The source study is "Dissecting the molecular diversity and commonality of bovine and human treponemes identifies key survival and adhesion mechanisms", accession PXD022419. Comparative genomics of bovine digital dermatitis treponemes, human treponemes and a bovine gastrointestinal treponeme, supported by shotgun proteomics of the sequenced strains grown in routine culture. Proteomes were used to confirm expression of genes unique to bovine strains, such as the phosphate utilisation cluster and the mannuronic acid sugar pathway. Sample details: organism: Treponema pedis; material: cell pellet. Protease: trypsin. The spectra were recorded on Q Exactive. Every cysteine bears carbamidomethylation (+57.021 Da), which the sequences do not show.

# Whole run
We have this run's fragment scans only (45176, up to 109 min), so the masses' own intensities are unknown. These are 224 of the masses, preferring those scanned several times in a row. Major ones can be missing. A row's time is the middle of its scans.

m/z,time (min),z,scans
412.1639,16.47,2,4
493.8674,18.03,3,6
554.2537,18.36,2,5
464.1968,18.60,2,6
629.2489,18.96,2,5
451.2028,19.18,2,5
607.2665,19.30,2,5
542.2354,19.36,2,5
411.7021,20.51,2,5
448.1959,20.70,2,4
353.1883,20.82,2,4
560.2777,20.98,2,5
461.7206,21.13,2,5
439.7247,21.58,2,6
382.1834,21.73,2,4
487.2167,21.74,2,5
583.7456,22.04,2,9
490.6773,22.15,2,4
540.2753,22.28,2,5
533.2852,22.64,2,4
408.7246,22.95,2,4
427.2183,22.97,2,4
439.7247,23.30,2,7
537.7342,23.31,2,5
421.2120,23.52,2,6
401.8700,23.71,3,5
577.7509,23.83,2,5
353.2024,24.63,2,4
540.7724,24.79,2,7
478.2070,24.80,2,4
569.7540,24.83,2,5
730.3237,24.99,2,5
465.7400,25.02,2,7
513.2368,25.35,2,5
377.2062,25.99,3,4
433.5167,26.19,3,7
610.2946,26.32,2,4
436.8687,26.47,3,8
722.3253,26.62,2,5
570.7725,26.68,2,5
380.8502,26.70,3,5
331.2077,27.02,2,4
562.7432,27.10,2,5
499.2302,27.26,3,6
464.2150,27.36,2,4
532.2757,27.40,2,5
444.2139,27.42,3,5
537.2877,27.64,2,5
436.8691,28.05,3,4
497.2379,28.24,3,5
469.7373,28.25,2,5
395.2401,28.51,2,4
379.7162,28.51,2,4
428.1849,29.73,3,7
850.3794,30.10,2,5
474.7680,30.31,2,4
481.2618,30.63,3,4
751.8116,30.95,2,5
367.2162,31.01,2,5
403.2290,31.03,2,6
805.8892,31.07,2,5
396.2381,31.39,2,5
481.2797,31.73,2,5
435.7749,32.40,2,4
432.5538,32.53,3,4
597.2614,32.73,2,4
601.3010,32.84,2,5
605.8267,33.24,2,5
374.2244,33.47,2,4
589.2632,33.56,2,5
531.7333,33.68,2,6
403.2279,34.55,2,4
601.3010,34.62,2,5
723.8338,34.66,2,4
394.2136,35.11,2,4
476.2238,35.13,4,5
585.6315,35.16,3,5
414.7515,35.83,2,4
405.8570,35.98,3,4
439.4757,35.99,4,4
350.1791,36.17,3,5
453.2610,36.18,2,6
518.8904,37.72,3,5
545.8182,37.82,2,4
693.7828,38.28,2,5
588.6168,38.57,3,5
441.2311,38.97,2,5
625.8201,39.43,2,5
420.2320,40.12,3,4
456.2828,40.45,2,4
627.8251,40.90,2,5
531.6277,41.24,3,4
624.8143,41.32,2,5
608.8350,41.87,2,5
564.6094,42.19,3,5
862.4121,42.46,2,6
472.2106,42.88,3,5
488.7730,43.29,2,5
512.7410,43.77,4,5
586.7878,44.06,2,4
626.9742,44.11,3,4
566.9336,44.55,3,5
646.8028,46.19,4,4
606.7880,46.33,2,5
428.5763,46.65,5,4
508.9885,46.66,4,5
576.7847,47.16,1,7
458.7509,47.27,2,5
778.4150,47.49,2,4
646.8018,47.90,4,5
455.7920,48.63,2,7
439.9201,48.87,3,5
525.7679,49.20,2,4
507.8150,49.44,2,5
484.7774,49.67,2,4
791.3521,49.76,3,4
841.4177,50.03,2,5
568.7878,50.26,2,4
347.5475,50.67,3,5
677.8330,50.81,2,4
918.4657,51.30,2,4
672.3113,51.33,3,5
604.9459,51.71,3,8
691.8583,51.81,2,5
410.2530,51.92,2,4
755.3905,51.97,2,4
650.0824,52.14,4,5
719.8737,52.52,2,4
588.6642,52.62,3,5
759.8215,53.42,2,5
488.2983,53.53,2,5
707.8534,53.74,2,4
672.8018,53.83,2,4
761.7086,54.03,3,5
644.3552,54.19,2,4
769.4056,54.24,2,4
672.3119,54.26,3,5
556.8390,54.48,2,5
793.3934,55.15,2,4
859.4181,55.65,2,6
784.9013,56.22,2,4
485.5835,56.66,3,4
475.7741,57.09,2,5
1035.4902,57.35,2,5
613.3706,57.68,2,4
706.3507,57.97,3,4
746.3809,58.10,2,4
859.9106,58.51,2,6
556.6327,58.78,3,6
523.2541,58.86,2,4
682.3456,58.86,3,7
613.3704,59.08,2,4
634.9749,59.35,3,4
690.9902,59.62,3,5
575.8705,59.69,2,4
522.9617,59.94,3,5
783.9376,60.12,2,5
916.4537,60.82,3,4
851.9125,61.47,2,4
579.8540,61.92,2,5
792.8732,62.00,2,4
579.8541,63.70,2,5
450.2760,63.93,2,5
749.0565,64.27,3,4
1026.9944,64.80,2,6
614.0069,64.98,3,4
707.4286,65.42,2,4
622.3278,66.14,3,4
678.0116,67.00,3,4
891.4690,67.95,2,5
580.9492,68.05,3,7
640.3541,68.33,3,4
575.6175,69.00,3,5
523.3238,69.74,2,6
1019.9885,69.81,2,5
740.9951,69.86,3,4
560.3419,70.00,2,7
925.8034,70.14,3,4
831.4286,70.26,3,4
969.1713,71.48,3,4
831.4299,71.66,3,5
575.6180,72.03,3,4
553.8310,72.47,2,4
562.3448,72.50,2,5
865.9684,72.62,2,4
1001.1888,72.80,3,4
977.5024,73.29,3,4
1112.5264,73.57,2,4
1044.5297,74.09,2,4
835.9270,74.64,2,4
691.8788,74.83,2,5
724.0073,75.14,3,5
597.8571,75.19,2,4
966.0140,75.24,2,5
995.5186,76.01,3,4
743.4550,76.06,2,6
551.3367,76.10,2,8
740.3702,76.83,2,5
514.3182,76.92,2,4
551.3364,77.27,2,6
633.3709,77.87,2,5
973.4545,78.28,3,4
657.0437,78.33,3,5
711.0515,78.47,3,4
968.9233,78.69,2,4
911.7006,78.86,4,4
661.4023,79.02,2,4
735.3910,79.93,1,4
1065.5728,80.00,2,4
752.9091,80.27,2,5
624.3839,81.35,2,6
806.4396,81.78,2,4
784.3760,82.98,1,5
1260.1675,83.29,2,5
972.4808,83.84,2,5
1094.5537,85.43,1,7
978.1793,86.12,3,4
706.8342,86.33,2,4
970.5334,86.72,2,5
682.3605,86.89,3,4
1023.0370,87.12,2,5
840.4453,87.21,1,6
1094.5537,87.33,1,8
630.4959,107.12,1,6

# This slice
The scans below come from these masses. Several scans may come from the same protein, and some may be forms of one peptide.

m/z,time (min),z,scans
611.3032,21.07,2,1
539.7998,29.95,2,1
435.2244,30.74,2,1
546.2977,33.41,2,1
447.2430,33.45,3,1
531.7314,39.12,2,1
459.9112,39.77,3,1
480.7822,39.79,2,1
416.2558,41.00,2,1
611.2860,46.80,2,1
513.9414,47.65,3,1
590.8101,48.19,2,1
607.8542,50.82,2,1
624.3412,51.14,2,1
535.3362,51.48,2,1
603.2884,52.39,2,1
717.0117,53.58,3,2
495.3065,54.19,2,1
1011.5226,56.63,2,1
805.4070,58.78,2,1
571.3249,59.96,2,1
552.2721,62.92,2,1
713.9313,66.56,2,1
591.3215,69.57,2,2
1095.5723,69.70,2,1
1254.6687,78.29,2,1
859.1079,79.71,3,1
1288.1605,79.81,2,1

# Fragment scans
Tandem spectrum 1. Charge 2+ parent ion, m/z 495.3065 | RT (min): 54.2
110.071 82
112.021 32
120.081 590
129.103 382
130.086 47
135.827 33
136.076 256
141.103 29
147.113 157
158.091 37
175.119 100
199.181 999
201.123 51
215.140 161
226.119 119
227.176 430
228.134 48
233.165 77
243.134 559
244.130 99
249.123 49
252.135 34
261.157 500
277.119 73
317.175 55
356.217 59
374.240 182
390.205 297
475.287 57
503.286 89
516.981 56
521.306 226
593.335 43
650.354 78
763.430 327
Candidate: ILIEFLNK - 99%
Source protein: Acyl-CoA thioesterase (murE, S5ZL39, Treponema pedis)
Fragment ions: 147.113 -> y1 | 261.157 -> y2 | 374.240 -> y3 | 521.306 -> y4 | 650.354 -> y5 | 763.430 -> y6 | 227.176 -> b2 | 129.103 -> y1-H2O | 130.086 -> y1-NH3 | 244.130 -> y2-NH3 | 199.181 -> a2 | 215.140 -> int(IE-CO) | 228.134 -> int(LN) | 243.134 -> int(IE) | 249.123 -> int(EF-CO) | 277.119 -> int(EF) | 356.217 -> int(LIE) | 390.205 -> int(IEF) | 503.286 -> int(LIEF) | 120.081 -> imm. F

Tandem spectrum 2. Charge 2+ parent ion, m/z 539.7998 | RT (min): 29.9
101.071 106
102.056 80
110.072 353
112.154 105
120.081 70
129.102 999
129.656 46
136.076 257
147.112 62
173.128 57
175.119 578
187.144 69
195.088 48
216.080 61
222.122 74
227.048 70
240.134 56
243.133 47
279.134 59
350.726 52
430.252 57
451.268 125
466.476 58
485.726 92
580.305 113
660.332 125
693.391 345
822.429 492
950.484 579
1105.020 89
Candidate: KQELEYLR - 99%
Source protein: Endonuclease/exonuclease/phosphatase familyprotein (TPE_0469, S5ZSB1, Treponema pedis)
Fragment ions: 175.119 -> y1 | 451.268 -> y3 | 580.305 -> y4 | 693.391 -> y5 | 822.429 -> y6 | 950.484 -> y7 | 240.134 -> b2-NH3 | 243.133 -> int(EL) | 101.071 -> imm. Q | 102.056 -> imm. E | 136.076 -> imm. Y

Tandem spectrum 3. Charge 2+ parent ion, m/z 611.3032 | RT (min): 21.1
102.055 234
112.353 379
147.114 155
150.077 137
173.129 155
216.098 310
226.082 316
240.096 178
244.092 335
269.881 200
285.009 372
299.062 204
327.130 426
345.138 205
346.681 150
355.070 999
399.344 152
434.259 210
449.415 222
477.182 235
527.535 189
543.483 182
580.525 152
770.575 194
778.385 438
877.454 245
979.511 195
Candidate: NETVQSESSLK - 90%
Source protein: Endonuclease/exonuclease/phosphatase familyprotein (TPE_0469, S5ZSB1, Treponema pedis)
Fragment ions: 147.114 -> y1 | 434.259 -> y4 | 778.385 -> y7 | 877.454 -> y8 | 244.092 -> b2 | 345.138 -> b3 | 226.082 -> b2-H2O | 327.130 -> b3-H2O | 216.098 -> a2 | 102.055 -> imm. E

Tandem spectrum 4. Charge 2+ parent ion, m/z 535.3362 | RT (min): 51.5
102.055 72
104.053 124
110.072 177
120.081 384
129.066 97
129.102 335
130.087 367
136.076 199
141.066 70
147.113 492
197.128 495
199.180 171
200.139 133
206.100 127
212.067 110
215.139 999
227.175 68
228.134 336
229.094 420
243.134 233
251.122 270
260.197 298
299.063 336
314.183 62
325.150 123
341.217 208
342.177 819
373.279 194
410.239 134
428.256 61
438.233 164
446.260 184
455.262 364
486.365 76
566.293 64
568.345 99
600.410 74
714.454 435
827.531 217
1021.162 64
Candidate: ELINNLLIK - 99%
Source protein: Branched-chain amino acid transport system II carrier protein (brnQ, S6A7V0, Treponema pedis)
Fragment ions: 147.113 -> y1 | 260.197 -> y2 | 373.279 -> y3 | 486.365 -> y4 | 600.410 -> y5 | 714.454 -> y6 | 827.531 -> y7 | 243.134 -> b2 | 129.102 -> y1-H2O | 130.087 -> y1-NH3 | 566.293 -> b5-H2O | 102.055 -> a1 | 215.139 -> a2 | 341.217 -> int(LIN) | 342.177 -> int(INN) | 455.262 -> int(LINN)

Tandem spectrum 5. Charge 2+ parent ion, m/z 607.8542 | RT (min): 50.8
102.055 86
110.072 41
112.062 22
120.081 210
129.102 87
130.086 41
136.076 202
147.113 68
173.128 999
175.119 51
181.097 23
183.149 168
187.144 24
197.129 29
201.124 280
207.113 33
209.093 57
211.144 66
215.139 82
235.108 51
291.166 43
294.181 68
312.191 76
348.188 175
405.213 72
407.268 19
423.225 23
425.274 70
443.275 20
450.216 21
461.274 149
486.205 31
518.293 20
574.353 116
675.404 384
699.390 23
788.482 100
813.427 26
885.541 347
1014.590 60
Candidate: SIEPITLLGGSK - 99%
Source protein: Acyl-CoA thioesterase (murE, S5ZL39, Treponema pedis)
Fragment ions: 147.113 -> y1 | 291.166 -> y3 | 348.188 -> y4 | 461.274 -> y5 | 574.353 -> y6 | 675.404 -> y7 | 788.482 -> y8 | 885.541 -> y9 | 443.275 -> y9 2+ | 1014.590 -> y10 | 201.124 -> b2 | 129.102 -> y1-H2O | 130.086 -> y1-NH3 | 173.128 -> a2 | 183.149 -> int(PI-CO) | 187.144 -> int(IT-CO) | 197.129 -> int(IT-H2O) | 211.144 -> int(PI) | 215.139 -> int(IT) | 294.181 -> int(PIT-H2O) | 312.191 -> int(PIT) | 425.274 -> int(PITL) | 102.055 -> imm. E

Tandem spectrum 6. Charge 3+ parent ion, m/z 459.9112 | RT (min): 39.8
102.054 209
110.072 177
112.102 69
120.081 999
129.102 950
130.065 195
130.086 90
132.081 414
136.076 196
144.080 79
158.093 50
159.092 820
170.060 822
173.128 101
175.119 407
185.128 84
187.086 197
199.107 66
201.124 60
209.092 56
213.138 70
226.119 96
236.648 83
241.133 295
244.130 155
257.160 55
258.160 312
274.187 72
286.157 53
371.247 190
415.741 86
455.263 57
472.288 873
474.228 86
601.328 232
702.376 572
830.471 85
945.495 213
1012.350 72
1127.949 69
Candidate: WVFDKTEPTVR - 99%
Source protein: Endonuclease/exonuclease/phosphatase familyprotein (TPE_0469, S5ZSB1, Treponema pedis)
Fragment ions: 175.119 -> y1 | 274.187 -> y2 | 472.288 -> y4 | 236.648 -> y4 2+ | 601.328 -> y5 | 702.376 -> y6 | 830.471 -> y7 | 415.741 -> y7 2+ | 945.495 -> y8 | 286.157 -> b2 | 158.093 -> y1-NH3 | 257.160 -> y2-NH3 | 455.263 -> y4-NH3 | 258.160 -> a2 | 173.128 -> int(TV-CO) | 199.107 -> int(PT) | 201.124 -> int(TV) | 244.130 -> int(DK) | 102.054 -> imm. E | 120.081 -> imm. F | 159.092 -> imm. W

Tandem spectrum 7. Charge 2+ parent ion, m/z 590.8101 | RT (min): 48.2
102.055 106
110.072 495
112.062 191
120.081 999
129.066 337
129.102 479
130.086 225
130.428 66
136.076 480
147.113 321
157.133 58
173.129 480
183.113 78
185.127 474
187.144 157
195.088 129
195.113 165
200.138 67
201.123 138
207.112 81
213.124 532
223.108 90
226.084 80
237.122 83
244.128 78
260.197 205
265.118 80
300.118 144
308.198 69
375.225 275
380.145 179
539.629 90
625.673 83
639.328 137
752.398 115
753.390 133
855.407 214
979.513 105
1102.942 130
Candidate: no peptide assigned

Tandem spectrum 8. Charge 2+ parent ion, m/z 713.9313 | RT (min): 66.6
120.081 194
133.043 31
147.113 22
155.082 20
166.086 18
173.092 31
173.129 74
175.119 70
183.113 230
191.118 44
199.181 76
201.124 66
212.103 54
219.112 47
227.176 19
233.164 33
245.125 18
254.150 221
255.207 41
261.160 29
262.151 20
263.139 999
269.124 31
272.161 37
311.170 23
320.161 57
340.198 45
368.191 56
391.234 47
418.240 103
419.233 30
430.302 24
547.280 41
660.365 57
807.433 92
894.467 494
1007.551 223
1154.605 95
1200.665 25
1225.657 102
Candidate: ILDNSEVLLAVLK - 90%
Source protein: a variant or close relative of Cyclic nucleotide-binding domain-containing protein (HMPREF9195_01483, A0AA87TEU2, Treponema medium)
Fragment ions: 147.113 -> y1 | 430.302 -> y4 | 1200.665 -> y11 | 227.176 -> b2 | 199.181 -> a2
Likely also present: VTAFISFIEGVSR (2+), giving 175.119 -> y1 | 201.124 -> b2 | 262.151 -> y2 | 272.161 -> b3 | 418.240 -> y4 | 547.280 -> y5 | 660.365 -> y6 | 807.433 -> y7 | 894.467 -> y8 | 1007.551 -> y9 | 1225.657 -> y11

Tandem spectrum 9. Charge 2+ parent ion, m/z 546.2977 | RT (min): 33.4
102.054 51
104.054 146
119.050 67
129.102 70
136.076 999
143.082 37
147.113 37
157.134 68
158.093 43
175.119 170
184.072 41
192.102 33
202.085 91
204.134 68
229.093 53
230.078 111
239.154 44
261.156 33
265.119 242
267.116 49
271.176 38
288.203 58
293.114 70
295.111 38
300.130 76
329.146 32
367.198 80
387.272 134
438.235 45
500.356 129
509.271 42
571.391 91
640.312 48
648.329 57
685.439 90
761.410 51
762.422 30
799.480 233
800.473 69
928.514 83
Candidate: YENNAIVLR - 99%
Source protein: Acyl-CoA thioesterase (murE, S5ZL39, Treponema pedis)
Fragment ions: 175.119 -> y1 | 288.203 -> y2 | 387.272 -> y3 | 500.356 -> y4 | 571.391 -> y5 | 685.439 -> y6 | 799.480 -> y7 | 928.514 -> y8 | 293.114 -> b2 | 158.093 -> y1-NH3 | 271.176 -> y2-NH3 | 265.119 -> a2 | 229.093 -> int(NN) | 300.130 -> int(NNA) | 102.054 -> imm. E | 136.076 -> imm. Y
Likely also present: ASMYMAAYGK (2+), giving 147.113 -> y1 | 204.134 -> y2 | 367.198 -> y3 | 438.235 -> y4 | 509.271 -> y5 | 640.312 -> y6

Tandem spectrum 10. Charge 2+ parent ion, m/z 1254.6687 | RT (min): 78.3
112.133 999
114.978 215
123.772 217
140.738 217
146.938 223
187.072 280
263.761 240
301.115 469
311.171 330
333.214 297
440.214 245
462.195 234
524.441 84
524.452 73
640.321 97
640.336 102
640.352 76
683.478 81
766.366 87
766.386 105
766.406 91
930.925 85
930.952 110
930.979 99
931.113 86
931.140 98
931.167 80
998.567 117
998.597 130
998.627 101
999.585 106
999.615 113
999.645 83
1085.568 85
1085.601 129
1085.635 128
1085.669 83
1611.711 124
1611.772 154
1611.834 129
Candidate: GENYTTIIDGFLVSPNVEILSVK - 60%
Source protein: Endonuclease/exonuclease/phosphatase familyprotein (TPE_0469, S5ZSB1, Treponema pedis), if the peptide is right
Fragment ions: 333.214 -> y3 | 998.597 -> y9 | 187.072 -> b2 | 301.115 -> b3

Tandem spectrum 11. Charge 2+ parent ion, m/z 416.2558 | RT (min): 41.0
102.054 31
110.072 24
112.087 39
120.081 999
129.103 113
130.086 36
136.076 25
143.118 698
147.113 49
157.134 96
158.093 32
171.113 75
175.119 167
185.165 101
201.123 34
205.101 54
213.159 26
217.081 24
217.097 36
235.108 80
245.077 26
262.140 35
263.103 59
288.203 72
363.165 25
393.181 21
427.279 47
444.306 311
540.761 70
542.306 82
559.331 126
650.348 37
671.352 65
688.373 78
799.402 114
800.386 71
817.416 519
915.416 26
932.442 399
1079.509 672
Candidate: LVILMDK - 65%
Source protein: TetR family transcriptional regulator (TPE_1992, S6A4I5, Treponema pedis), if the peptide is right
Fragment ions: 147.113 -> y1 | 262.140 -> y2 | 393.181 -> y3 | 213.159 -> b2 | 129.103 -> y1-H2O | 130.086 -> y1-NH3 | 185.165 -> a2
Likely also present: GLFDEEDRLR (3+), giving 171.113 -> b2 | 175.119 -> y1 | 288.203 -> y2 | 444.306 -> y3 | 559.331 -> y4 | 688.373 -> y5 | 817.416 -> y6 | 932.442 -> y7 | 1079.509 -> y8

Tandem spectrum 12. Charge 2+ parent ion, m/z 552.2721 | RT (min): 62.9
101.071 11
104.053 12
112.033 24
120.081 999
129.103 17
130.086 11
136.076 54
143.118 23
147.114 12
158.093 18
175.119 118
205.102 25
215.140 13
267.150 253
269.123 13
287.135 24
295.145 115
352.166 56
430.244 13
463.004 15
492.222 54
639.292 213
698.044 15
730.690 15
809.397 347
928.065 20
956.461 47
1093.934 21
Candidate: FFGIFGMER - 99%
Source protein: Lipoprotein signal peptidase (lspA, S5ZWK0, Treponema pedis)
Fragment ions: 175.119 -> y1 | 492.222 -> y4 | 639.292 -> y5 | 809.397 -> y7 | 956.461 -> y8 | 295.145 -> b2 | 352.166 -> b3 | 158.093 -> y1-NH3 | 287.135 -> y2-NH3 | 267.150 -> a2 | 104.053 -> imm. M | 120.081 -> imm. F

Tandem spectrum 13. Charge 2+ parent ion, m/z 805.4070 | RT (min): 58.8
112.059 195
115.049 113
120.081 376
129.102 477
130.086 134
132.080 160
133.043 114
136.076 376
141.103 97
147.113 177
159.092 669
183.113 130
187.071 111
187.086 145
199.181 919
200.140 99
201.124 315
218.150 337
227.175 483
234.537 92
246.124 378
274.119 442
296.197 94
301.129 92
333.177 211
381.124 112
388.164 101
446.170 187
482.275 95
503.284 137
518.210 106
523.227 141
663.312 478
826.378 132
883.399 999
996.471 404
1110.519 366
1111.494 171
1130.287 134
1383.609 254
Candidate: ILSWNLGYCGLDAK - 99%
Source protein: Endonuclease/exonuclease/phosphatase familyprotein (TPE_0469, S5ZSB1, Treponema pedis)
Fragment ions: 147.113 -> y1 | 218.150 -> y2 | 333.177 -> y3 | 503.284 -> y5 | 663.312 -> y6 | 826.378 -> y7 | 883.399 -> y8 | 996.471 -> y9 | 1110.519 -> y10 | 227.175 -> b2 | 129.102 -> y1-H2O | 130.086 -> y1-NH3 | 200.140 -> y2-H2O | 201.124 -> y2-NH3 | 296.197 -> b3-H2O | 482.275 -> b4-H2O | 199.181 -> a2 | 187.071 -> int(DA) | 246.124 -> int(SW-CO) | 274.119 -> int(SW) | 301.129 -> int(WN) | 381.124 -> int(GYC) | 446.170 -> int(CGLD) | 133.043 -> imm. C(cam) | 136.076 -> imm. Y | 159.092 -> imm. W

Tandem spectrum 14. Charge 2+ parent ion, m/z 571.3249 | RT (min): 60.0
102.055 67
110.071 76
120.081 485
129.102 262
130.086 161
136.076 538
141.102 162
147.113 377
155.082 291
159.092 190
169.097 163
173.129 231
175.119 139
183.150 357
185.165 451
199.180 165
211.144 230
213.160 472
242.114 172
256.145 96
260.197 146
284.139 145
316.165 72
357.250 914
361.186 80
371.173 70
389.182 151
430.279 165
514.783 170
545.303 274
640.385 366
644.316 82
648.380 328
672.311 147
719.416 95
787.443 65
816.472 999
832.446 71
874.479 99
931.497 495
Candidate: LPGSFPWPLK - 99%
Source protein: Endonuclease/exonuclease/phosphatase familyprotein (TPE_0469, S5ZSB1, Treponema pedis)
Fragment ions: 147.113 -> y1 | 260.197 -> y2 | 357.250 -> y3 | 640.385 -> y5 | 787.443 -> y6 | 874.479 -> y7 | 931.497 -> y8 | 514.783 -> y9 2+ | 211.144 -> b2 | 129.102 -> y1-H2O | 130.086 -> y1-NH3 | 183.150 -> a2 | 155.082 -> int(PG) | 242.114 -> int(PGS) | 256.145 -> int(PW-CO) | 284.139 -> int(PW) | 389.182 -> int(PGSF) | 672.311 -> int(PGSFPW) | 120.081 -> imm. F | 159.092 -> imm. W

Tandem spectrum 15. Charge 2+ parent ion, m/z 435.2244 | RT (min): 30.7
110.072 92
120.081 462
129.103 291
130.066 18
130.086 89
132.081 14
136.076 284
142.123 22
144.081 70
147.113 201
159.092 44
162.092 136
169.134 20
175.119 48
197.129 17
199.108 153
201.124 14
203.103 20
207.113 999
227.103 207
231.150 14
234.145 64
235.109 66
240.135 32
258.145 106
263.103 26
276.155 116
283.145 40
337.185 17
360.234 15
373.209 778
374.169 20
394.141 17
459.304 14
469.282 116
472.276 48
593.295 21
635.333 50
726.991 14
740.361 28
Candidate: SFYVPEK - 99%
Source protein: Endonuclease/exonuclease/phosphatase familyprotein (TPE_0469, S5ZSB1, Treponema pedis)
Fragment ions: 147.113 -> y1 | 276.155 -> y2 | 373.209 -> y3 | 472.276 -> y4 | 635.333 -> y5 | 235.109 -> b2 | 129.103 -> y1-H2O | 130.086 -> y1-NH3 | 258.145 -> y2-H2O | 207.113 -> a2 | 169.134 -> int(VP-CO) | 197.129 -> int(VP) | 199.108 -> int(PE-CO) | 227.103 -> int(PE) | 120.081 -> imm. F | 136.076 -> imm. Y

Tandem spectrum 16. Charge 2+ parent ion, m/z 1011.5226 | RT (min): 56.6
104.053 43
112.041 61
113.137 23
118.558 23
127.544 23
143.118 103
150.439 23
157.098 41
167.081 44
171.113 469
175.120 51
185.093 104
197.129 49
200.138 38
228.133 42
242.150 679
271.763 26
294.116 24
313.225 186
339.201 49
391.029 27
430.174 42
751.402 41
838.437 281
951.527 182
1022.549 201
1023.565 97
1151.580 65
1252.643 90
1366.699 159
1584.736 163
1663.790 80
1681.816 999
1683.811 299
Candidate: IGAVPSMNTEALSFNTTIR - 99%
Source protein: Branched-chain amino acid transport system II carrier protein (brnQ, S6A7V0, Treponema pedis)
Fragment ions: 175.120 -> y1 | 751.402 -> y6 | 838.437 -> y7 | 951.527 -> y8 | 1022.549 -> y9 | 1252.643 -> y11 | 1366.699 -> y12 | 1681.816 -> y15 | 171.113 -> b2 | 242.150 -> b3 | 1663.790 -> y15-H2O | 143.118 -> a2 | 157.098 -> int(PS-CO) | 167.081 -> int(PS-H2O) | 185.093 -> int(PS) | 197.129 -> int(VP) | 228.133 -> int(GAV) | 430.174 -> int(PSMN) | 104.053 -> imm. M

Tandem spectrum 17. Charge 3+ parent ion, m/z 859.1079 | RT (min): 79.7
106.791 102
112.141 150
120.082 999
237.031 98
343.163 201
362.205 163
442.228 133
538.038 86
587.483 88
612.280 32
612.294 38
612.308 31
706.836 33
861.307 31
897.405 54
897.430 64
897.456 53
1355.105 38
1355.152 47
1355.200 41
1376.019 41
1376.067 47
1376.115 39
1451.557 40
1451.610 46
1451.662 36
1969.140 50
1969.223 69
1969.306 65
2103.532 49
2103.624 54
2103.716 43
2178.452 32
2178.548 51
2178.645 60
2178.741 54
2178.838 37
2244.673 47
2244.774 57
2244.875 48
Candidate: IDNVILFAPSSFVFQGLDYSSQK - 60%
Source protein: Acyl-CoA thioesterase (murE, S5ZL39, Treponema pedis), if the peptide is right
Fragment ions: 362.205 -> y3 | 612.294 -> y5 | 897.430 -> y8 | 343.163 -> b3 | 442.228 -> b4 | 120.082 -> imm. F

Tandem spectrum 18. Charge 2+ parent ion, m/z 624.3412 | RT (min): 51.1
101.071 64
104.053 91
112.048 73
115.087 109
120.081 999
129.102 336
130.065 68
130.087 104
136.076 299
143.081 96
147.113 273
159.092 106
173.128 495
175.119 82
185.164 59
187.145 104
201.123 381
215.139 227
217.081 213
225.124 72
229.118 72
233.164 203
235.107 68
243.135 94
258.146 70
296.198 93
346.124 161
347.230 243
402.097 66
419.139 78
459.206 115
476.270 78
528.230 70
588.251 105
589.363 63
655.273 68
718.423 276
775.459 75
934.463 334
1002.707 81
Candidate: ISITDELELSK - 99%
Source protein: a variant or close relative of Cyclic nucleotide-binding domain-containing protein (HMPREF9195_01483, A0AA87TEU2, Treponema medium)
Fragment ions: 147.113 -> y1 | 347.230 -> y3 | 476.270 -> y4 | 589.363 -> y5 | 934.463 -> y8 | 201.123 -> b2 | 129.102 -> y1-H2O | 130.087 -> y1-NH3 | 296.198 -> b3-H2O | 173.128 -> a2 | 346.124 -> int(TDE) | 459.206 -> int(ITDE)

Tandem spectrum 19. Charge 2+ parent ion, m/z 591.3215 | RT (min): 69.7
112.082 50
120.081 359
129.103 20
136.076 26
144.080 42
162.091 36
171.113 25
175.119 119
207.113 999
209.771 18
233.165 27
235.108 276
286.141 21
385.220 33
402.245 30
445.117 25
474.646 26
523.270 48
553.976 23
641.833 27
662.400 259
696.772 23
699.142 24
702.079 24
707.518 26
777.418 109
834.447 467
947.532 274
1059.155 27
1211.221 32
Candidate: SFLGDFLNLR - 99%
Source protein: Lipoprotein signal peptidase (lspA, S5ZWK0, Treponema pedis)
Fragment ions: 175.119 -> y1 | 402.245 -> y3 | 662.400 -> y5 | 834.447 -> y7 | 947.532 -> y8 | 235.108 -> b2 | 385.220 -> y3-NH3 | 207.113 -> a2 | 171.113 -> int(LG) | 286.141 -> int(LGD) | 120.081 -> imm. F

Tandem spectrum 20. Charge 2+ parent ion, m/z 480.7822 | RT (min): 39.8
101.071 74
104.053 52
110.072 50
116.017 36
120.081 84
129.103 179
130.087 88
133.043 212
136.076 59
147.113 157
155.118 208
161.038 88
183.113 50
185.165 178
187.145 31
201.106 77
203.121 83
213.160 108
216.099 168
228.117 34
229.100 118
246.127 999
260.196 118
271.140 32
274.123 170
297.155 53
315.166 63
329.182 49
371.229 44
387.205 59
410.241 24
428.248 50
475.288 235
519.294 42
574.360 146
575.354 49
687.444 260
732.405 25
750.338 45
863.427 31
Candidate: CLLVSQLK - 99%
Source protein: Endonuclease/exonuclease/phosphatase familyprotein (TPE_0469, S5ZSB1, Treponema pedis)
Fragment ions: 147.113 -> y1 | 260.196 -> y2 | 475.288 -> y4 | 574.360 -> y5 | 687.444 -> y6 | 274.123 -> b2 | 387.205 -> b3 | 129.103 -> y1-H2O | 130.087 -> y1-NH3 | 371.229 -> y3-NH3 | 133.043 -> a1 | 246.127 -> a2 | 185.165 -> int(LV-CO) | 213.160 -> int(LV) | 216.099 -> int(SQ) | 297.155 -> int(VSQ-H2O) | 315.166 -> int(VSQ) | 329.182 -> int(SQL) | 428.248 -> int(LVSQ) | 101.071 -> imm. Q

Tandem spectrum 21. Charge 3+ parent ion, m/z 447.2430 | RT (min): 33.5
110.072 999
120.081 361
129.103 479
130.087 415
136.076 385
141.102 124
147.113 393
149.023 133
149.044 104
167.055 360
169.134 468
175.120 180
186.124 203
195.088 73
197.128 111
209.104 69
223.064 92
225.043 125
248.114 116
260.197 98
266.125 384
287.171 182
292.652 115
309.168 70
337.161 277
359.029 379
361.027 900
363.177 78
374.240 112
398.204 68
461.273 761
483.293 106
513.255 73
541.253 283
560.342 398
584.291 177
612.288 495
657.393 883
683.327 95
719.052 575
Candidate: AGHAFGAAPVSGGIK - 99%
Source protein: Acyl-CoA thioesterase (murE, S5ZL39, Treponema pedis)
Fragment ions: 147.113 -> y1 | 260.197 -> y2 | 374.240 -> y4 | 461.273 -> y5 | 560.342 -> y6 | 657.393 -> y7 | 266.125 -> b3 | 337.161 -> b4 | 541.253 -> b6 | 612.288 -> b7 | 683.327 -> b8 | 129.103 -> y1-H2O | 130.087 -> y1-NH3 | 248.114 -> b3-H2O | 309.168 -> a4 | 513.255 -> a6 | 584.291 -> a7 | 169.134 -> int(PV-CO) | 195.088 -> int(GH) | 197.128 -> int(PV) | 209.104 -> int(HA) | 398.204 -> int(PVSGG) | 110.072 -> imm. H | 120.081 -> imm. F

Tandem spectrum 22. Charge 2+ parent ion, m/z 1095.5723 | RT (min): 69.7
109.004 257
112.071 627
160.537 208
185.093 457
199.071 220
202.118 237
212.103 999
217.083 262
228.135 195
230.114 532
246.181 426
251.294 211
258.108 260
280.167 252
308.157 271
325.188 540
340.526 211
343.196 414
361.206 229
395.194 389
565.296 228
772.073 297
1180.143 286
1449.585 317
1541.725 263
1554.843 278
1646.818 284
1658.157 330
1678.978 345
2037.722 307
Candidate: QTISEINADFNLLQEIDVK - 60%
Source protein: Endonuclease/exonuclease/phosphatase familyprotein (TPE_0469, S5ZSB1, Treponema pedis), if the peptide is right
Fragment ions: 246.181 -> y2 | 361.206 -> y3 | 230.114 -> b2 | 343.196 -> b3 | 212.103 -> b2-H2O | 325.188 -> b3-H2O | 202.118 -> a2

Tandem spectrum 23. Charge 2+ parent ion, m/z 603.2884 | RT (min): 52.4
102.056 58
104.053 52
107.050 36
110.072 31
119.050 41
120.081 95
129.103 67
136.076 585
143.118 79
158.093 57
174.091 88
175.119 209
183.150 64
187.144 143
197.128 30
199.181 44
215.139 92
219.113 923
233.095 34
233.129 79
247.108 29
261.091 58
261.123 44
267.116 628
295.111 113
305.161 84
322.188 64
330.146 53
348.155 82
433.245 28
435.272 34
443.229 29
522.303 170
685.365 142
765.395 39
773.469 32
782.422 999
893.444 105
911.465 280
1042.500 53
Candidate: YMEPYSIFR - 99%
Source protein: Lipoprotein signal peptidase (lspA, S5ZWK0, Treponema pedis)
Fragment ions: 175.119 -> y1 | 322.188 -> y2 | 435.272 -> y3 | 522.303 -> y4 | 685.365 -> y5 | 782.422 -> y6 | 911.465 -> y7 | 1042.500 -> y8 | 295.111 -> b2 | 158.093 -> y1-NH3 | 305.161 -> y2-NH3 | 765.395 -> y6-NH3 | 893.444 -> y7-H2O | 267.116 -> a2 | 233.095 -> int(ME-CO) | 233.129 -> int(PY-CO) | 261.091 -> int(ME) | 261.123 -> int(PY) | 330.146 -> int(PYS-H2O) | 348.155 -> int(PYS) | 102.056 -> imm. E | 104.053 -> imm. M | 120.081 -> imm. F | 136.076 -> imm. Y

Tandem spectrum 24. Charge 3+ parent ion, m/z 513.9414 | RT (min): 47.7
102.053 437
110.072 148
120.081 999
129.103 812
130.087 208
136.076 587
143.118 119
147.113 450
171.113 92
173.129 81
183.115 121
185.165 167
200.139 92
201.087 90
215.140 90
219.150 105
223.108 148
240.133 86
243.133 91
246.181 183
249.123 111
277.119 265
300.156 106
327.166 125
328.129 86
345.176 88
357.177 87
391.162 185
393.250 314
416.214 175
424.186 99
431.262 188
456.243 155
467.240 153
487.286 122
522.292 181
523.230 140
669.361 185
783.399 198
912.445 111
Candidate: SKEAVLENFEFVK - 99%
Source protein: Endonuclease/exonuclease/phosphatase familyprotein (TPE_0469, S5ZSB1, Treponema pedis)
Fragment ions: 147.113 -> y1 | 246.181 -> y2 | 393.250 -> y3 | 522.292 -> y4 | 669.361 -> y5 | 783.399 -> y6 | 912.445 -> y7 | 345.176 -> b3 | 416.214 -> b4 | 129.103 -> y1-H2O | 130.087 -> y1-NH3 | 327.166 -> b3-H2O | 300.156 -> int(EAV) | 357.177 -> int(LEN) | 391.162 -> int(ENF) | 424.186 -> int(FEF) | 456.243 -> int(VLEN) | 120.081 -> imm. F

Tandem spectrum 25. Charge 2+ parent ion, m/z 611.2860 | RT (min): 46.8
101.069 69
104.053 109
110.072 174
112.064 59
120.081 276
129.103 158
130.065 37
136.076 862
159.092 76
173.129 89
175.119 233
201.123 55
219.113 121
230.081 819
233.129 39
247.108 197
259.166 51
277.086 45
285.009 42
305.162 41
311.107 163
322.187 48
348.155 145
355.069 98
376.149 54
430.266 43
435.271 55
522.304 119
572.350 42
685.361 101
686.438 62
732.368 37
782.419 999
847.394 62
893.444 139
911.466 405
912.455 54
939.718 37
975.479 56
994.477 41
Against scan 23, this peptide measures about 16.00 Da heavier. Recurring here: scan 23's y1, y2, y3, y4, y5, y6 and y7. Moved by the same mass: scan 23's b2 to 311.107.
Candidate: YM(ox)EPYSIFR - 99%
Source protein: Lipoprotein signal peptidase (lspA, S5ZWK0, Treponema pedis)
Fragment ions: 175.119 -> y1 | 322.187 -> y2 | 435.271 -> y3 | 522.304 -> y4 | 685.361 -> y5 | 782.419 -> y6 | 911.466 -> y7 | 311.107 -> b2 | 305.162 -> y2-NH3 | 893.444 -> y7-H2O | 247.108 -> b2-CH4SO | 376.149 -> b3-CH4SO | 173.129 -> int(SI-CO) | 201.123 -> int(SI) | 277.086 -> int(M(ox)E) | 348.155 -> int(PYS) | 104.053 -> imm. M | 120.081 -> imm. F | 136.076 -> imm. Y

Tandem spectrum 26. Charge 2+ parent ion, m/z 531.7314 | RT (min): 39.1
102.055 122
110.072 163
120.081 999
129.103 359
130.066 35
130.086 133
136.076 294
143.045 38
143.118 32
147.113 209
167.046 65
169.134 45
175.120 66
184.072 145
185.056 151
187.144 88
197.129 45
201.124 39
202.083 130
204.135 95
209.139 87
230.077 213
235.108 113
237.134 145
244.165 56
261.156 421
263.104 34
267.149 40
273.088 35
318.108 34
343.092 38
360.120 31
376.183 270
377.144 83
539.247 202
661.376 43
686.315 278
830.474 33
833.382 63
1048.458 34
Candidate: NDFFYDGGK - 99%
Source protein: Endonuclease/exonuclease/phosphatase familyprotein (TPE_0469, S5ZSB1, Treponema pedis)
Fragment ions: 147.113 -> y1 | 204.135 -> y2 | 261.156 -> y3 | 376.183 -> y4 | 539.247 -> y5 | 686.315 -> y6 | 833.382 -> y7 | 230.077 -> b2 | 377.144 -> b3 | 129.103 -> y1-H2O | 130.086 -> y1-NH3 | 360.120 -> b3-NH3 | 202.083 -> a2 | 235.108 -> int(DF-CO) | 263.104 -> int(DF) | 120.081 -> imm. F | 136.076 -> imm. Y

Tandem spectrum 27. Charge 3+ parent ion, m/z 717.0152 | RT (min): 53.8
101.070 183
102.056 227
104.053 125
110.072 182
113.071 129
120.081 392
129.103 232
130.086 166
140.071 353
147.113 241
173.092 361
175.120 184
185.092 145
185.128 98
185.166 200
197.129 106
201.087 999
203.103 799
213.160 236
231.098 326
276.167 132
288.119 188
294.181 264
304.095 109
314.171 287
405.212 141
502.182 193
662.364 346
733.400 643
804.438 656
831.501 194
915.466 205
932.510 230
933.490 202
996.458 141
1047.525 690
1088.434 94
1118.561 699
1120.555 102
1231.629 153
Candidate: TEGMDFAVSDHQPVIVEFK - 90%
Source protein: Endonuclease/exonuclease/phosphatase familyprotein (TPE_0469, S5ZSB1, Treponema pedis)
Fragment ions: 147.113 -> y1 | 294.181 -> y2 | 831.501 -> y7 | 231.098 -> b2 | 288.119 -> b3 | 129.103 -> y1-H2O | 130.086 -> y1-NH3 | 405.212 -> y3-H2O | 203.103 -> a2 | 304.095 -> int(GMD) | 101.070 -> imm. Q | 102.056 -> imm. E | 104.053 -> imm. M | 110.072 -> imm. H | 120.081 -> imm. F

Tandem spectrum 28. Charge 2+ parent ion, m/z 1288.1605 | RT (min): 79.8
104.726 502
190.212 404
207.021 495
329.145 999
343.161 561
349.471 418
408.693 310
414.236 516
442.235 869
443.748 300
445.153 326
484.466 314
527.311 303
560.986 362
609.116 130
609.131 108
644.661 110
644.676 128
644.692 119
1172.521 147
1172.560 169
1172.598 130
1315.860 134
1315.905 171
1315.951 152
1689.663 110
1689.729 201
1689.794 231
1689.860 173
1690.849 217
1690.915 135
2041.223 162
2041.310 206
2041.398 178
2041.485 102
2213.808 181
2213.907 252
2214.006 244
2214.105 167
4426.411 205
Candidate: IDNVILFAPSSFVFQGLDYSSQK - 50%
Source protein: Acyl-CoA thioesterase (murE, S5ZL39, Treponema pedis), if the peptide is right
Fragment ions: 1172.560 -> y10 | 1689.794 -> y15 | 343.161 -> b3 | 442.235 -> b4 | 2214.105 -> b20 | 414.236 -> a4

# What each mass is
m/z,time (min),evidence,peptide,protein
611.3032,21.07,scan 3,NETVQSESSLK,Endonuclease/exonuclease/phosphatase familyprotein (S5ZSB1)
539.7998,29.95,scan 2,KQELEYLR,Endonuclease/exonuclease/phosphatase familyprotein (S5ZSB1)
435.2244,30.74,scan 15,SFYVPEK,Endonuclease/exonuclease/phosphatase familyprotein (S5ZSB1)
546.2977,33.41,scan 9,YENNAIVLR,murE
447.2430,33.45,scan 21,AGHAFGAAPVSGGIK,murE
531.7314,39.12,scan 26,NDFFYDGGK,Endonuclease/exonuclease/phosphatase familyprotein (S5ZSB1)
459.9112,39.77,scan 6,WVFDKTEPTVR,Endonuclease/exonuclease/phosphatase familyprotein (S5ZSB1)
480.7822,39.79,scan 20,CLLVSQLK,Endonuclease/exonuclease/phosphatase familyprotein (S5ZSB1)
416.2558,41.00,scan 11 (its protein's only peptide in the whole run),LVILMDK (uncertain),"TetR family transcriptional regulator (S6A4I5), if the peptide is right (rests on one peptide)"
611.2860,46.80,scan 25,YM(ox)EPYSIFR,lspA
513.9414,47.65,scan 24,SKEAVLENFEFVK,Endonuclease/exonuclease/phosphatase familyprotein (S5ZSB1)
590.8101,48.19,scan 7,unlabelled,-
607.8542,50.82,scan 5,SIEPITLLGGSK,murE
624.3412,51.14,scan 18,ISITDELELSK,a variant or close relative of Cyclic nucleotide-binding domain-containing protein (A0AA87TEU2)
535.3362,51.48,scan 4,ELINNLLIK,brnQ
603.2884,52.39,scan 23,YMEPYSIFR,lspA
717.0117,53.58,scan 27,TEGMDFAVSDHQPVIVEFK,Endonuclease/exonuclease/phosphatase familyprotein (S5ZSB1)
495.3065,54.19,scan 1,ILIEFLNK,murE
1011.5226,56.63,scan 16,IGAVPSMNTEALSFNTTIR,brnQ
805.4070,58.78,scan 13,ILSWNLGYCGLDAK,Endonuclease/exonuclease/phosphatase familyprotein (S5ZSB1)
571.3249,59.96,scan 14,LPGSFPWPLK,Endonuclease/exonuclease/phosphatase familyprotein (S5ZSB1)
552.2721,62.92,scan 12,FFGIFGMER,lspA
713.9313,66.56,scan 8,ILDNSEVLLAVLK,a variant or close relative of Cyclic nucleotide-binding domain-containing protein (A0AA87TEU2)
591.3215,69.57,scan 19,SFLGDFLNLR,lspA
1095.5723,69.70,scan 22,QTISEINADFNLLQEIDVK (uncertain),"Endonuclease/exonuclease/phosphatase familyprotein (S5ZSB1), if the peptide is right"
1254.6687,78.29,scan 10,GENYTTIIDGFLVSPNVEILSVK (uncertain),"Endonuclease/exonuclease/phosphatase familyprotein (S5ZSB1), if the peptide is right"
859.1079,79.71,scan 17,IDNVILFAPSSFVFQGLDYSSQK (uncertain),"murE, if the peptide is right"
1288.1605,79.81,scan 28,IDNVILFAPSSFVFQGLDYSSQK (uncertain),"murE, if the peptide is right"

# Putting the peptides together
- Scans 1, 5, 9 and 21: 4 peptides of Acyl-CoA thioesterase (murE, S5ZL39, Treponema pedis). These scans cover residues 130-141, 203-211, 276-290 and 308-315 of its 318 residues. Scans 17 and 28 may belong here too.
- Scans 2, 3, 6, 13, 14, 15, 20, 24, 26 and 27: 10 peptides of Endonuclease/exonuclease/phosphatase familyprotein (TPE_0469, S5ZSB1, Treponema pedis). These scans cover residues 50-83, 89-101, 124-130, 184-193, 200-207, 233-240, 298-308 and 340-358 of its 361 residues. Scans 10 and 22 may belong here too.
- Scans 4 and 16: 2 peptides of Branched-chain amino acid transport system II carrier protein (brnQ, S6A7V0, Treponema pedis). These scans cover residues 386-413 of its 457 residues.
- Scans 8 and 18: 2 peptides of Cyclic nucleotide-binding domain-containing protein (HMPREF9195_01483, A0AA87TEU2, Treponema medium) or of its close relatives.
- Scans 12, 19, 23 and 25: 3 peptides of Lipoprotein signal peptidase (lspA, S5ZWK0, Treponema pedis). These scans cover residues 31-49 and 131-139 of its 182 residues.